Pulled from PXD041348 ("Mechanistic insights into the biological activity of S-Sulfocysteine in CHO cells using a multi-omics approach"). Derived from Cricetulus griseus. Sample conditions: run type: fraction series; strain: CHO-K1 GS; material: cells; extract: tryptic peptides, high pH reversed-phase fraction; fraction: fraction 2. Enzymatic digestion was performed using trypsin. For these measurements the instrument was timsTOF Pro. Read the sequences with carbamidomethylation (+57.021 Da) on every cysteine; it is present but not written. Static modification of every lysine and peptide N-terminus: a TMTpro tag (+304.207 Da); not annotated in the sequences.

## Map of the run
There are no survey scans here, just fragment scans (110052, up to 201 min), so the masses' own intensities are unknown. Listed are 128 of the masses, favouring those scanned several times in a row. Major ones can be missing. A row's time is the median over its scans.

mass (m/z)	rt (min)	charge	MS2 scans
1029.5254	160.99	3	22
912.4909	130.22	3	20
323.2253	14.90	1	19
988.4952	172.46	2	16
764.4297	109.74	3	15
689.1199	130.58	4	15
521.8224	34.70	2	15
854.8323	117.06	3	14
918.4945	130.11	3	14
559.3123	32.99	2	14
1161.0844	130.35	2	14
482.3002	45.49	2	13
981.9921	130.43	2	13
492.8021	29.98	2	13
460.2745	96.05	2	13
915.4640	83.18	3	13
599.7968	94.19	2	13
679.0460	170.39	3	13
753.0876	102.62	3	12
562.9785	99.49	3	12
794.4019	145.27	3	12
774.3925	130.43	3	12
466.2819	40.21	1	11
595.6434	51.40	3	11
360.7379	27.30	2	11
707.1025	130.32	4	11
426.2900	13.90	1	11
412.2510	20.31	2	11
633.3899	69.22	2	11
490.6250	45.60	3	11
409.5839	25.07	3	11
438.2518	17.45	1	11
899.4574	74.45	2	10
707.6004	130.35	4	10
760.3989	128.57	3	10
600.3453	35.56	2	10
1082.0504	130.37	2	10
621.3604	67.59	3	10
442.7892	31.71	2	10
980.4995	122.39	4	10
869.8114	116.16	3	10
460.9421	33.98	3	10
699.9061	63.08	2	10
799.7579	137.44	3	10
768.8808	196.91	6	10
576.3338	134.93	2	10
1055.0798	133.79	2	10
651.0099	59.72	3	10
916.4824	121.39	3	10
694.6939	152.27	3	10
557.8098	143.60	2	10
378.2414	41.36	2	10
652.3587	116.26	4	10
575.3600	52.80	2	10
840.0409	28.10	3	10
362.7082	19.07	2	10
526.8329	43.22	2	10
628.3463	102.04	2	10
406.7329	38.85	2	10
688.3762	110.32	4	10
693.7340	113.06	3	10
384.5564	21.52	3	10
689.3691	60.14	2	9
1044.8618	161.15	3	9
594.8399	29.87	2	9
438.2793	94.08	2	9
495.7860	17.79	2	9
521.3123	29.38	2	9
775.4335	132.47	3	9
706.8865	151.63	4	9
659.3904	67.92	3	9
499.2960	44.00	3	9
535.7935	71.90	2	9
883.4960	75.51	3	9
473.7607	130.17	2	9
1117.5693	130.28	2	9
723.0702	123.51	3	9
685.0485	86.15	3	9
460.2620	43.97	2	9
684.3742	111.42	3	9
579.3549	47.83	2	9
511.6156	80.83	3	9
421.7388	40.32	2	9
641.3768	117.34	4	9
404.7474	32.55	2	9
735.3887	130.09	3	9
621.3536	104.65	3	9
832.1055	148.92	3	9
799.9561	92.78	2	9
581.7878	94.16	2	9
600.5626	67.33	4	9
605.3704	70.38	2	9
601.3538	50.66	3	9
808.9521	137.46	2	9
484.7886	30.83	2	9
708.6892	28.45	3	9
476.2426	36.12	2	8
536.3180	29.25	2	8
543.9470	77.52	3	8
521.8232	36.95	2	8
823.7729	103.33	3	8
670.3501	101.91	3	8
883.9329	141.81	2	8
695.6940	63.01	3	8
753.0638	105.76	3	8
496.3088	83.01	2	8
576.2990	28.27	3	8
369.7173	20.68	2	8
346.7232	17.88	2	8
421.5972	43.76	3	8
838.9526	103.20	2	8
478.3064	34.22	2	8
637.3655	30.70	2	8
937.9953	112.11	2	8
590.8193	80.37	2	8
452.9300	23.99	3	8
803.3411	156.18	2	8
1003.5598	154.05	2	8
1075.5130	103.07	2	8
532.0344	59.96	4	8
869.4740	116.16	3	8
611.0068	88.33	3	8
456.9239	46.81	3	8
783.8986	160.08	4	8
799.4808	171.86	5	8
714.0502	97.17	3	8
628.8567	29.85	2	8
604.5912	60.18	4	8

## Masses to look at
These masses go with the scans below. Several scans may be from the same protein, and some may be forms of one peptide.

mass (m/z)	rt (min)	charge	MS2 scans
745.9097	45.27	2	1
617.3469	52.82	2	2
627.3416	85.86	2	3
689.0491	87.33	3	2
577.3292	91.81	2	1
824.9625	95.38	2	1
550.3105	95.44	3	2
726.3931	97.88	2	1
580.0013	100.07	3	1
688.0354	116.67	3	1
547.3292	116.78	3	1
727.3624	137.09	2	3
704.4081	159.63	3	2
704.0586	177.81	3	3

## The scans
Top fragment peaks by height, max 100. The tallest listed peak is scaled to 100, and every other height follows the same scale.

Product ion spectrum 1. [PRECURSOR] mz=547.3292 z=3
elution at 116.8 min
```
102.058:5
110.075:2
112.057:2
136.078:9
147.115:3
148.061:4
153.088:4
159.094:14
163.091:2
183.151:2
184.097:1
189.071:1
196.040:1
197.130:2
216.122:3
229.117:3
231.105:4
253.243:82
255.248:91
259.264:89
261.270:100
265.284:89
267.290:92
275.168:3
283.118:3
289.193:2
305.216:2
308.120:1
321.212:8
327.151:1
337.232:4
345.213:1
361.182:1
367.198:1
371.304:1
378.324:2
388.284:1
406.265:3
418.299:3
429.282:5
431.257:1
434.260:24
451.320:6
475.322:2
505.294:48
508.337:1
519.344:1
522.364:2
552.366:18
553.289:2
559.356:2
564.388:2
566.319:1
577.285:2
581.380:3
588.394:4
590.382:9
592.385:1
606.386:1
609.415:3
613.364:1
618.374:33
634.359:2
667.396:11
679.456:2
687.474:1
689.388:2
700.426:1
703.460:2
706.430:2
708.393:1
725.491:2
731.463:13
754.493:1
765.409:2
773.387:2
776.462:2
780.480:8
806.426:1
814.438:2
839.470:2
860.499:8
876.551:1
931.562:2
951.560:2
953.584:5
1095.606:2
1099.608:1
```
Peptide call: EAILELDTK, 99%
Protein: Tetratricopeptide repeat protein 21B (Ttc21b, G3HQF3)
Annotation: b2+ 505.294; b3+ 618.374; b1+ 434.260; y2+ 552.366; b4+ 731.463; y3+ 667.396; a3+ 590.382; y4+ 780.480; b5+ 860.499; y1+ 451.320; a1+ 406.265; whole tag 305.216

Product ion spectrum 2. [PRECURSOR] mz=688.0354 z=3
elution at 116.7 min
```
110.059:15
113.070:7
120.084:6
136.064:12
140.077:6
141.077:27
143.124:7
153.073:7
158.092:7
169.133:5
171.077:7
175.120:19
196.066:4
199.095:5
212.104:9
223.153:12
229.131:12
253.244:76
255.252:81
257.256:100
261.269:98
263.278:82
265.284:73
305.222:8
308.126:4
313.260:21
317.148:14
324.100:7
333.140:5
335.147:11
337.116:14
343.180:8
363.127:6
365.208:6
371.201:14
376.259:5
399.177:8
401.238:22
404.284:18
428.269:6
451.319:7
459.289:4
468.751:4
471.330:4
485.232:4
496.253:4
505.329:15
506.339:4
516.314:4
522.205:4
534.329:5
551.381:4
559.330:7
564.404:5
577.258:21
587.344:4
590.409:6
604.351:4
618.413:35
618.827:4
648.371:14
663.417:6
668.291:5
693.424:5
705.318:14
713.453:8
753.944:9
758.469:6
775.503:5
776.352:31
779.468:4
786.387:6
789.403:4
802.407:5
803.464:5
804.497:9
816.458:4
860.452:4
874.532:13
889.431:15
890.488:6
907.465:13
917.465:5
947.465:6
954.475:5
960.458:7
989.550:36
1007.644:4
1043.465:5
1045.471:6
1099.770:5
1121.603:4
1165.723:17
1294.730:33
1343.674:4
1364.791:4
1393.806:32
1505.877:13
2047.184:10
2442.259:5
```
Peptide call: VTIANADLALAQGDTER, 90%
Protein: Tetratricopeptide repeat protein 21B (Ttc21b, G3HQF3)
Annotation: b7+ 989.550; b3+ 618.413; y7+ 776.352; y5+ 577.258; y1+ 175.120; b1+ 404.284; y8+ 889.431; b2+ 505.329; y6+ 705.318; b6+ 874.532; y1-NH3+ 158.092; y9+ 960.458; a3+ 590.409

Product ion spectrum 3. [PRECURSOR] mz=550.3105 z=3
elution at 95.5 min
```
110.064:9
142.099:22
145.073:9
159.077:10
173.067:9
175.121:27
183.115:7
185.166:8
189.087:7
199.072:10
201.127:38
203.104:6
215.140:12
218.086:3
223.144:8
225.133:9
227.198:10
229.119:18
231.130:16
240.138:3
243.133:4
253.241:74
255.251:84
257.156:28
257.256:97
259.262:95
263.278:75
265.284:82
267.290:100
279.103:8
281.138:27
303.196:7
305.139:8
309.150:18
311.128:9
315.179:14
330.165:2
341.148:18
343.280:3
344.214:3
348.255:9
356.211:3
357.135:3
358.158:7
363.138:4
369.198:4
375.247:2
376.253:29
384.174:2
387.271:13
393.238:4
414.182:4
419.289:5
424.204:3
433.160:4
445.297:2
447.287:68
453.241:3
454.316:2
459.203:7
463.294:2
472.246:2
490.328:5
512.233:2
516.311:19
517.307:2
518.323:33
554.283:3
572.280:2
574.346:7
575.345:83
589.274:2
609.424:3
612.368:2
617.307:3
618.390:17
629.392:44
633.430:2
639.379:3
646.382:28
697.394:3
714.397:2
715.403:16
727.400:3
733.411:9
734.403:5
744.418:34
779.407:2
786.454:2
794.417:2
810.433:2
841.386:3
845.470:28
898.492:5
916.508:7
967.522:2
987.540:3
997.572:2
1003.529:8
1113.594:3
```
Peptide call: AAAGASATDLELVR, 99%
Protein: GPI transamidase component PIG-S (Pigs, G3IK45)
Annotation: b4+ 575.345; b2+ 447.287; y5+ 629.392; y6+ 744.418; b3+ 518.323; b1+ 376.253; b5+ 646.382; y2-NH3+ 257.156; y7+ 845.470; y1+ 175.121; y4+ 516.311; a5+ 618.390; b6-H2O+ 715.403; y3+ 387.271; b6+ 733.411; a1+ 348.255; y9+ 1003.529; internal DLE 358.158; y8+ 916.508; a3+ 490.328; a2+ 419.289; y8-H2O+ 898.492; y11-H2O+ 1113.594; y6-NH3+ 727.400; internal TDL 330.165; y5-NH3+ 612.368

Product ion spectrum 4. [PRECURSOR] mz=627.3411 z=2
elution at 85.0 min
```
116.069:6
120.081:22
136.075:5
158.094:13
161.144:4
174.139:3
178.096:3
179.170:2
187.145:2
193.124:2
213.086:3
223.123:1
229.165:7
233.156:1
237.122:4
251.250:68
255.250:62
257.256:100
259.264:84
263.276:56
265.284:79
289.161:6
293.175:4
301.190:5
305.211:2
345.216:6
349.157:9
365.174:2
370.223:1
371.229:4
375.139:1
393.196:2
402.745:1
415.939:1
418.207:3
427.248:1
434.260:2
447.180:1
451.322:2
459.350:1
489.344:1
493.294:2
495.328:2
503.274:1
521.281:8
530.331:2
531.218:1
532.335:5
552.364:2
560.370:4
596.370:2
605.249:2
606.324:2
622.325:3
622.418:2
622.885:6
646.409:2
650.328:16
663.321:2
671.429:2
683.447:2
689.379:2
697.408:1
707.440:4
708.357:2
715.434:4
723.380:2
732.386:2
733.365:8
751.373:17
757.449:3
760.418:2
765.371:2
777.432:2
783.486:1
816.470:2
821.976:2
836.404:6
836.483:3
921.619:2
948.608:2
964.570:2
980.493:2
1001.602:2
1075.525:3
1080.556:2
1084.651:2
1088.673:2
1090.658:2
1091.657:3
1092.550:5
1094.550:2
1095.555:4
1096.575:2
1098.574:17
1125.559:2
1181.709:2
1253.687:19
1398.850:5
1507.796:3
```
Peptide call: IAAFEEGGR, 90%
Protein: 1-phosphatidylinositol 4,5-bisphosphate phosphodiesterase (Plcb3, A0A8C2MC97)
Annotation: Imm-F 120.081; p+ 1253.687; y1-NH3+ 158.094; y3+ 289.161; y8+ 836.404; b4+ 707.440; b3+ 560.370; b5+ 836.483; y4+ 418.207; b2+ 489.344

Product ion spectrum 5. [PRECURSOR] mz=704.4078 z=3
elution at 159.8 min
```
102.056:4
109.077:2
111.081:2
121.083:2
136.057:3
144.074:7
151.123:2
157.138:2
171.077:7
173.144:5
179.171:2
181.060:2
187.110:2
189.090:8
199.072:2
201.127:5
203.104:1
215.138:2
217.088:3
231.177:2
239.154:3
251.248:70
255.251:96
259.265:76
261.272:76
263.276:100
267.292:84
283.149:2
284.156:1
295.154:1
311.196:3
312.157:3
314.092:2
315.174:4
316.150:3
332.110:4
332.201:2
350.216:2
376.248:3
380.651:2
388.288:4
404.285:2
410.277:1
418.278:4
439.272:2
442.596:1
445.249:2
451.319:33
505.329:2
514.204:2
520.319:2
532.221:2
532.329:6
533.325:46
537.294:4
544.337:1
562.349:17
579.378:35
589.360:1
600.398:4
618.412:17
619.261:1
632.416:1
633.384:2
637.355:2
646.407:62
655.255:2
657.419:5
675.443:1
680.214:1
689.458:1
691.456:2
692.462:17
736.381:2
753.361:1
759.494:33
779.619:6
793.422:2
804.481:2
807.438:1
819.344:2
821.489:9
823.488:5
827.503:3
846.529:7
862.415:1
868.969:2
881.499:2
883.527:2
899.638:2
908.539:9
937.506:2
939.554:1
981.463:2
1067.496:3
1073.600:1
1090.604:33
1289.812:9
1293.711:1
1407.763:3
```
Peptide call: LDIISEDISELQK, 99%
Protein: Nuclear pore complex protein Nup54 (Nup54, A0A9J7F048)
Annotation: b3+ 646.407; b2+ 533.325; y2+ 579.378; b4+ 759.494; b7+ 1090.604; y1+ 451.319; a3+ 618.412; y2-NH3+ 562.349; y3+ 692.462; y5+ 908.539; b5+ 846.529; Imm-E 102.056; internal SED 332.110; internal DIS 316.150; y4-NH3+ 804.481; a2+ 505.329; y3-NH3+ 675.443

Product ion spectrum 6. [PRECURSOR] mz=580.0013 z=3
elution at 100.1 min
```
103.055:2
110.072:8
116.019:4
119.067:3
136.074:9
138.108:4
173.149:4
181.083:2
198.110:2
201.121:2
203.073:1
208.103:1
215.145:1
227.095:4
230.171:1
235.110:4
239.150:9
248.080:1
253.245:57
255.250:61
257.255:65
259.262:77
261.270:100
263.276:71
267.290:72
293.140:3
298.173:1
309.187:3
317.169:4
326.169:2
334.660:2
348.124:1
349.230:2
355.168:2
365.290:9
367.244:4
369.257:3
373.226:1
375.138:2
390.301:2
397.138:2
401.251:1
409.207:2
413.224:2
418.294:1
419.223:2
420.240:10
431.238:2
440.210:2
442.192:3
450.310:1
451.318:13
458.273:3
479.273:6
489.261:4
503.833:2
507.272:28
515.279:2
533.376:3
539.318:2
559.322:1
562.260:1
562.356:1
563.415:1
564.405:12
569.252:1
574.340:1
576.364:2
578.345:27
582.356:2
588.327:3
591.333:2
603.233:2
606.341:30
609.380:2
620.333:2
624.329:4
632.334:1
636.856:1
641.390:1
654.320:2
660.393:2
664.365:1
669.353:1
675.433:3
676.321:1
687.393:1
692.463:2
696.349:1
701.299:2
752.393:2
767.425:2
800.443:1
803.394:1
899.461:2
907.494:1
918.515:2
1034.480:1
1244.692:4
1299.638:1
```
Peptide call: DSVPLDDQLK, 99%
Protein: GPI transamidase component PIG-S (Pigs, G3IK45)
Annotation: b3+ 606.341; b2+ 507.272; a3+ 578.345; y1+ 451.318; y2+ 564.405; b1+ 420.240; a2+ 479.273; b2-H2O+ 489.261; b3-H2O+ 588.327; y3-NH3+ 675.433; y3+ 692.463

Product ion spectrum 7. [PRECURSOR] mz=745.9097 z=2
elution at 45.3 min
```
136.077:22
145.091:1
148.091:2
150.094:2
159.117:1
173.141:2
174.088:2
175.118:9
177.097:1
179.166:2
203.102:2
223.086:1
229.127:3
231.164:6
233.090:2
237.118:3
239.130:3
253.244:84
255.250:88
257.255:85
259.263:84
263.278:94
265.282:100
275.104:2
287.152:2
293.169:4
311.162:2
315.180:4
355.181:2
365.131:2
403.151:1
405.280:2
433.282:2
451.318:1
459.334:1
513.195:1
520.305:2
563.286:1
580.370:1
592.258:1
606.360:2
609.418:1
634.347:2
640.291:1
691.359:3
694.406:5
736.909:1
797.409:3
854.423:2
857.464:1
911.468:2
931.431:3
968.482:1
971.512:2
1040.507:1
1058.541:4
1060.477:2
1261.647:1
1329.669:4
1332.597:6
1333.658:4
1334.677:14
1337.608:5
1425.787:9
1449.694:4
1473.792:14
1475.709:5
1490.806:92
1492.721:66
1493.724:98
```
Peptide call: QSNYNEK, 90%
Protein: Ubiquitin carboxyl-terminal hydrolase MINDY (Mindy3, G3HN61)
Annotation: p+ 1490.806; Imm-Y 136.077; y3+ 694.406; y6+ 1058.541; b4+ 797.409; b5+ 911.468; y5+ 971.512; b2+ 520.305; b3+ 634.347; a3+ 606.360; a1+ 405.280; y1+ 451.318; y4+ 857.464; p-H2O++ 736.909; y2+ 580.370; b6+ 1040.507

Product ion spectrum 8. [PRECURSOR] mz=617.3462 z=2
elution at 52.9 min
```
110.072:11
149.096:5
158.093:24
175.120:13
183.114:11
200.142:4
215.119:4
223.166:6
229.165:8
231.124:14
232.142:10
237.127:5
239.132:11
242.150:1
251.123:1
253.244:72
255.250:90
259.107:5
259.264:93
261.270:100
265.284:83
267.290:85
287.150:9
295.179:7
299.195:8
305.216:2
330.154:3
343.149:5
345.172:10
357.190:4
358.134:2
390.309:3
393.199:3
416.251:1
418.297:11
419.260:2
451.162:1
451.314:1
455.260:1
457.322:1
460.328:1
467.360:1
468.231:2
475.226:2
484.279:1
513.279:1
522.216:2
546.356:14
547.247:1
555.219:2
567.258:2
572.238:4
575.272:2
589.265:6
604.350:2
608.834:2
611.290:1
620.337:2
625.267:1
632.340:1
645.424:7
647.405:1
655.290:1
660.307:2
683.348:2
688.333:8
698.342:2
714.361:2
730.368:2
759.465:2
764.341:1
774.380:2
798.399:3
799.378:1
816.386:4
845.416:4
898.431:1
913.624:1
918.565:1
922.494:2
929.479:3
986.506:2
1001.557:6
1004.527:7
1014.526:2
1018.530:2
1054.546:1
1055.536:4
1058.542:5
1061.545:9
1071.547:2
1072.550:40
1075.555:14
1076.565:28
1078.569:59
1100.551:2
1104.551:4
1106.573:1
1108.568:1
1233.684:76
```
Peptide call: LQVNQDGR, 90%
Protein: 1-phosphatidylinositol 4,5-bisphosphate phosphodiesterase (Plcb3, A0A8C2MC97)
Annotation: p+ 1233.684; y1-NH3+ 158.093; b2+ 546.356; y1+ 175.120; b1+ 418.297; y2+ 232.142; y6+ 688.333; b3+ 645.424; y5+ 589.265; y5-NH3+ 572.238; y7+ 816.386; a1+ 390.309; y7-H2O+ 798.399; b4+ 759.465; whole tag 305.216; y4+ 475.226; p-NH3++ 608.834; y7-NH3+ 799.378

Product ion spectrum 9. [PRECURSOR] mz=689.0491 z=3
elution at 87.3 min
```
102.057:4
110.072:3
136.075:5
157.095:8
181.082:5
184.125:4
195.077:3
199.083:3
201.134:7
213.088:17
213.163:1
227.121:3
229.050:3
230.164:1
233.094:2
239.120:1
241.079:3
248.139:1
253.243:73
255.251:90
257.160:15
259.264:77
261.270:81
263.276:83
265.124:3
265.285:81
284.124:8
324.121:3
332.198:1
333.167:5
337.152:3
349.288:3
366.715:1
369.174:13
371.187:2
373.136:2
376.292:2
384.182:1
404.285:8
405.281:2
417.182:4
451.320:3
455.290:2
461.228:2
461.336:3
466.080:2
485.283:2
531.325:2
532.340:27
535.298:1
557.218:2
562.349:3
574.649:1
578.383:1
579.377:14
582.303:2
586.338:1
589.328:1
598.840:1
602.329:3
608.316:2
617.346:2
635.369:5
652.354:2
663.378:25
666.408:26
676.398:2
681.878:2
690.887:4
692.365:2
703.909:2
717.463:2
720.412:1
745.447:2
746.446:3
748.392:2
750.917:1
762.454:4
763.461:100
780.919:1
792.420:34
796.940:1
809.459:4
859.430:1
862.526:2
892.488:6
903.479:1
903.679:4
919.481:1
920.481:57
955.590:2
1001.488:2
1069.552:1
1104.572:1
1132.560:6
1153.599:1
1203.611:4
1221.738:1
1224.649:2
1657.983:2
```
Peptide call: VQMEQPDAVPSQK, 99%
Protein: Tetratricopeptide repeat protein 21B (Ttc21b, G3HQF3)
Annotation: y4+ 763.461; b5+ 920.481; b4+ 792.420; b2+ 532.340; y3+ 666.408; b3+ 663.378; y2+ 579.377; internal PDA 284.124; b1+ 404.285; a5+ 892.488; b7+ 1132.560; b8+ 1203.611; y1+ 451.320; y2-NH3+ 562.349; y4-H2O+ 745.447; a1+ 376.292; y5+ 862.526; a7+ 1104.572

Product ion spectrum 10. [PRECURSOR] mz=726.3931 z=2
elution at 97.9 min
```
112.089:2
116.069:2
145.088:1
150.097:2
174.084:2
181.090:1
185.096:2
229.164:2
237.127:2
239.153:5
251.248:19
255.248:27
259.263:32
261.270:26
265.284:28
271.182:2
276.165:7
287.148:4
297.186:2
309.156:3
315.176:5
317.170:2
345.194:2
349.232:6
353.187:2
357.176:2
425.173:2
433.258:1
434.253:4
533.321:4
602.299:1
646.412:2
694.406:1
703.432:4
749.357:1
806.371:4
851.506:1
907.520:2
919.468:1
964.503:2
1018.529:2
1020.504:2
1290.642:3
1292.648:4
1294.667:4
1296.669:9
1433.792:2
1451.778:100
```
Peptide call: EVLGFGGPDTR, 90%
Protein: 1-phosphatidylinositol 4,5-bisphosphate phosphodiesterase (Plcb3, A0A8C2MC97)
Annotation: p+ 1451.778; y2+ 276.165; b2+ 533.321; b4+ 703.432; b1+ 434.253; y8+ 806.371; b6+ 907.520; y10+ 1018.529; b3+ 646.412; y9+ 919.468; y6+ 602.299; y7+ 749.357

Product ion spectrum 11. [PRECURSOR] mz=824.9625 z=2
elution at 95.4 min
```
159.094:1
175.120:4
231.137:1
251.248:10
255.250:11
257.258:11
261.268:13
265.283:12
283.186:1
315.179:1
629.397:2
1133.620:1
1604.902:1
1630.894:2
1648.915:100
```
Peptide call: AAAGASATDLELVR, 60% / another sequence or form, 40%
Protein: GPI transamidase component PIG-S (Pigs, G3IK45), if the peptide is right
Annotation: p+ 1648.915; y1+ 175.120; y5+ 629.397; b10+ 1133.620

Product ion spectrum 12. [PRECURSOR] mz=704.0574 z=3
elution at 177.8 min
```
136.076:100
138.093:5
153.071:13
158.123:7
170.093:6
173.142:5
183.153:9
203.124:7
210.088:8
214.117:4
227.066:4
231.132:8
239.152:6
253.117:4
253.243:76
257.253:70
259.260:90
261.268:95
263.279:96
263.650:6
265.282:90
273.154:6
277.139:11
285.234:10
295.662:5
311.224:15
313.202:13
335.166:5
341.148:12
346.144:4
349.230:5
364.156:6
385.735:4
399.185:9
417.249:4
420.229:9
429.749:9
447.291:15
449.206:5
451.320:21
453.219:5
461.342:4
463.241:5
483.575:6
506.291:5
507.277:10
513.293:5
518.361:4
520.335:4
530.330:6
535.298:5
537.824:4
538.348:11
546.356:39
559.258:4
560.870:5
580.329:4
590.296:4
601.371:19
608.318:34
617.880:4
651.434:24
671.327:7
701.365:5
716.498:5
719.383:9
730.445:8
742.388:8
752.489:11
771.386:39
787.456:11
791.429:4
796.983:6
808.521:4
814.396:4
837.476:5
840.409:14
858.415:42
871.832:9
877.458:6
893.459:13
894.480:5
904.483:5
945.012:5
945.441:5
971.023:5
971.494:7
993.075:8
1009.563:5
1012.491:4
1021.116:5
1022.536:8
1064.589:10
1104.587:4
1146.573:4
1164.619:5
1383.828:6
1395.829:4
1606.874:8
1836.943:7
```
Peptide call: not identified
Several fragments fit a peptide of similar m/z: AAVPSGASTGIYEALELR/3 at m/z 703.72, with y3+ 417.249; b2+ 447.291; y4+ 530.330; b3+ 546.356; y5+ 601.371; b5+ 730.445; y10+ 1164.619

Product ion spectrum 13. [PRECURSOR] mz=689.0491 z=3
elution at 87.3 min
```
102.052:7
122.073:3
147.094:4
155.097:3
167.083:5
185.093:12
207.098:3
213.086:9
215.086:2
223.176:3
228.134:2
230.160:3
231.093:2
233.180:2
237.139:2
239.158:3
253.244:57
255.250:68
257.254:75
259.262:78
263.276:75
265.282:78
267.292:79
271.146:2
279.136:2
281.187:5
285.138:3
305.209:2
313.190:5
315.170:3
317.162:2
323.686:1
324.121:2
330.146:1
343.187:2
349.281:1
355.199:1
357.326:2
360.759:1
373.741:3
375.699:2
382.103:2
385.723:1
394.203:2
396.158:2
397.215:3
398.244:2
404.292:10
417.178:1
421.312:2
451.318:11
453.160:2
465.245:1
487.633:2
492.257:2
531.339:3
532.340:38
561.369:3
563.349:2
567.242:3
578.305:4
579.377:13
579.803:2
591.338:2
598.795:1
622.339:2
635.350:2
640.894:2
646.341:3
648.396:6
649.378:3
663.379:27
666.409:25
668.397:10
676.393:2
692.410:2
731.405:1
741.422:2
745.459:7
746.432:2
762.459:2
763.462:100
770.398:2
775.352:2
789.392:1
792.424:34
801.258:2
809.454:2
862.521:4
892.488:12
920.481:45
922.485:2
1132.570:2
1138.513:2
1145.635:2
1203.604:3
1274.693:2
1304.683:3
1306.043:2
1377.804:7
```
Same precursor as scan 9 and at about the same time. The peaks in common include scan 9's b5+, b7+, b8+, y1+, y2+, y3+, y4+ and y5+.
Peptide call: VQMEQPDAVPSQK, 99%
Protein: Tetratricopeptide repeat protein 21B (Ttc21b, G3HQF3)
Annotation: y4+ 763.462; b5+ 920.481; b2+ 532.340; b4+ 792.424; b3+ 663.379; y3+ 666.409; y2+ 579.377; a5+ 892.488; y1+ 451.318; y4-H2O+ 745.459; y3-H2O+ 648.396; y5+ 862.521; y2-H2O+ 561.369; b8+ 1203.604; y3-NH3+ 649.378; y8+ 1145.635; b7+ 1132.570; y4-NH3+ 746.432; internal AVPS 355.199

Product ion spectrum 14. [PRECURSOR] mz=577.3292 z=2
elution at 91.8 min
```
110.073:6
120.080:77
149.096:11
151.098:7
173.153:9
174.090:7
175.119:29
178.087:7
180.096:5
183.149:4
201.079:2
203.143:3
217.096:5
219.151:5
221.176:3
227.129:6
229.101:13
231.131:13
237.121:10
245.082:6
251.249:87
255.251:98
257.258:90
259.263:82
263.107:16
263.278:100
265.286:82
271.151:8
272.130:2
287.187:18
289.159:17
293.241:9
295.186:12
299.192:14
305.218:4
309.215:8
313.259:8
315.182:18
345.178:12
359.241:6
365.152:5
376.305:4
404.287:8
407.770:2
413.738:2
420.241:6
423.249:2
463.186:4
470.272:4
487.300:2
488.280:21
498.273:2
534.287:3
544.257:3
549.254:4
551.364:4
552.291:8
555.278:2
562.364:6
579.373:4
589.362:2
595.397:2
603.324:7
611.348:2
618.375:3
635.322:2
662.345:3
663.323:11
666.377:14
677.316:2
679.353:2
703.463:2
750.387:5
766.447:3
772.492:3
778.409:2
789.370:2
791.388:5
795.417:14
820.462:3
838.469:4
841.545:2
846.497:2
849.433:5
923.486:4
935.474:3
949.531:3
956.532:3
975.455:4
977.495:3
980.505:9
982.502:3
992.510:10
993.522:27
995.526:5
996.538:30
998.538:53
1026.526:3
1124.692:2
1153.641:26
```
Peptide call: TLM[Oxidation]EALR, 30% / another sequence or form, 70%
Protein: Ubiquitin carboxyl-terminal hydrolase MINDY (Mindy3, G3HN61), if the peptide is right
Annotation: y1+ 175.119; y4+ 488.280; b3+ 666.377; b4+ 795.417; y3+ 359.241; y4-H2O+ 470.272; y5+ 635.322

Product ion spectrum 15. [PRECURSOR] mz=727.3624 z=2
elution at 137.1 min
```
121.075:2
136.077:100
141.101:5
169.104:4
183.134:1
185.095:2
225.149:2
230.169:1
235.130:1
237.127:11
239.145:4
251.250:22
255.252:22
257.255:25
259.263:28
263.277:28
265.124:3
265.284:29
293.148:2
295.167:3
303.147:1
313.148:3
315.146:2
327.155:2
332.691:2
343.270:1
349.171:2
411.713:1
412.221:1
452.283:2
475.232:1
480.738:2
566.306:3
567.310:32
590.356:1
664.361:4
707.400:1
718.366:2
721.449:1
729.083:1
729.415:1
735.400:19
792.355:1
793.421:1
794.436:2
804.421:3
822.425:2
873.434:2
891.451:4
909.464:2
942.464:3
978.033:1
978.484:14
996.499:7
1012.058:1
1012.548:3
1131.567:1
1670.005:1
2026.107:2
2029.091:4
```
Peptide call: FDPASSSYYL, 99%
Protein: GPI transamidase component PIG-S (Pigs, G3IK45)
Annotation: Imm-Y 136.077; b2+ 567.310; b4+ 735.400; b7-H2O+ 978.484; b7+ 996.499; b6-H2O+ 891.451; b3+ 664.361; y2+ 295.167; b5-H2O+ 804.421; b6+ 909.464; b5+ 822.425; b1+ 452.283; a5+ 794.436; a4+ 707.400

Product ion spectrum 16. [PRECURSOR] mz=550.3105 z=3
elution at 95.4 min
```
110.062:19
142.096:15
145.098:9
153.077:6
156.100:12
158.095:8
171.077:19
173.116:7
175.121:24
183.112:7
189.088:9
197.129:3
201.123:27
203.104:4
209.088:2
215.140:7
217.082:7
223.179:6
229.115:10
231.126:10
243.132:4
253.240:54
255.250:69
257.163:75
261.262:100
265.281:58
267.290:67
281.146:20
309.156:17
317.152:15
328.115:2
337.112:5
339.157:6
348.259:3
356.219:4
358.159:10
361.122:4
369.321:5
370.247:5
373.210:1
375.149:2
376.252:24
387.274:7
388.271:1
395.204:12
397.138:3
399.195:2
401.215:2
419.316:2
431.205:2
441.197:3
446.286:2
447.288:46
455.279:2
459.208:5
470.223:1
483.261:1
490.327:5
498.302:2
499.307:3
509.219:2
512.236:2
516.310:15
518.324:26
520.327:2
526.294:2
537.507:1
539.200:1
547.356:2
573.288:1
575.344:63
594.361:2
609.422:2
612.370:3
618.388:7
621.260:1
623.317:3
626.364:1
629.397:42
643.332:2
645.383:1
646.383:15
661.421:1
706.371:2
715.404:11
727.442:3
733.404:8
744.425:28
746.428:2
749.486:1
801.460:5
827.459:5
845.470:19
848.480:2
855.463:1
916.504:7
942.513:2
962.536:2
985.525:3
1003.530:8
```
The same precursor as scan 3 and at about the same time. Shared peaks include that scan's y1+, y3+, y4+, y5+, y6+, y7+, y8+ and y9+.
Peptide call: AAAGASATDLELVR, 99%
Protein: GPI transamidase component PIG-S (Pigs, G3IK45)
Annotation: y2-NH3+ 257.163; b4+ 575.344; b2+ 447.288; y5+ 629.397; y6+ 744.425; b3+ 518.324; y1+ 175.121; b1+ 376.252; y7+ 845.470; y4+ 516.310; b5+ 646.383; b6-H2O+ 715.404; internal DLE 358.159; y9+ 1003.530; y1-NH3+ 158.095; b6+ 733.404; a5+ 618.388; y3+ 387.274; y8+ 916.504; internal TDLE 459.208; y7-H2O+ 827.459; a3+ 490.327; y3-NH3+ 370.247; internal LEL 356.219; y9-H2O+ 985.525; a1+ 348.259; y5-NH3+ 612.370; internal SATD 375.149; y4-H2O+ 498.302

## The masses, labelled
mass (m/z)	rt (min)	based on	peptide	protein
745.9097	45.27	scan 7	QSNYNEK	Mindy3
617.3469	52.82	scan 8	LQVNQDGR	Plcb3
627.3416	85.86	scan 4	IAAFEEGGR	Plcb3
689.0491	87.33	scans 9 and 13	VQMEQPDAVPSQK	Ttc21b
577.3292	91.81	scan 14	TLM[Oxidation]EALR (only a guess)	Mindy3, if the peptide is right
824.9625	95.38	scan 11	AAAGASATDLELVR (uncertain)	Pigs, if the peptide is right
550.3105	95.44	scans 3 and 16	AAAGASATDLELVR	Pigs
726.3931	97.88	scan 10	EVLGFGGPDTR	Plcb3
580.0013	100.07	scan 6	DSVPLDDQLK	Pigs
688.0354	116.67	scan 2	VTIANADLALAQGDTER	Ttc21b
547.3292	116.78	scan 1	EAILELDTK	Ttc21b
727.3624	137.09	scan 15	FDPASSSYYL	Pigs
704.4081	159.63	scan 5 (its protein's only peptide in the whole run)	LDIISEDISELQK	Nup54 (rests on one peptide)
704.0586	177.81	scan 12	not assigned	-

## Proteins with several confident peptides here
- Scans 1, 2, 9 and 13: 3 peptides of Tetratricopeptide repeat protein 21B (Ttc21b, G3HQF3). These scans cover residues 90-98, 655-671 and 867-879 of its 1315 residues.
- Scans 3, 6, 15 and 16: 3 peptides of GPI transamidase component PIG-S (Pigs, G3IK45). These scans cover residues 2-15, 72-81 and 286-295 of its 555 residues. Scan 11 may belong here too.
- Scans 4, 8 and 10: 3 peptides of 1-phosphatidylinositol 4,5-bisphosphate phosphodiesterase (Plcb3, A0A8C2MC97). These scans cover residues 88-98, 162-169 and 796-804 of its 1233 residues.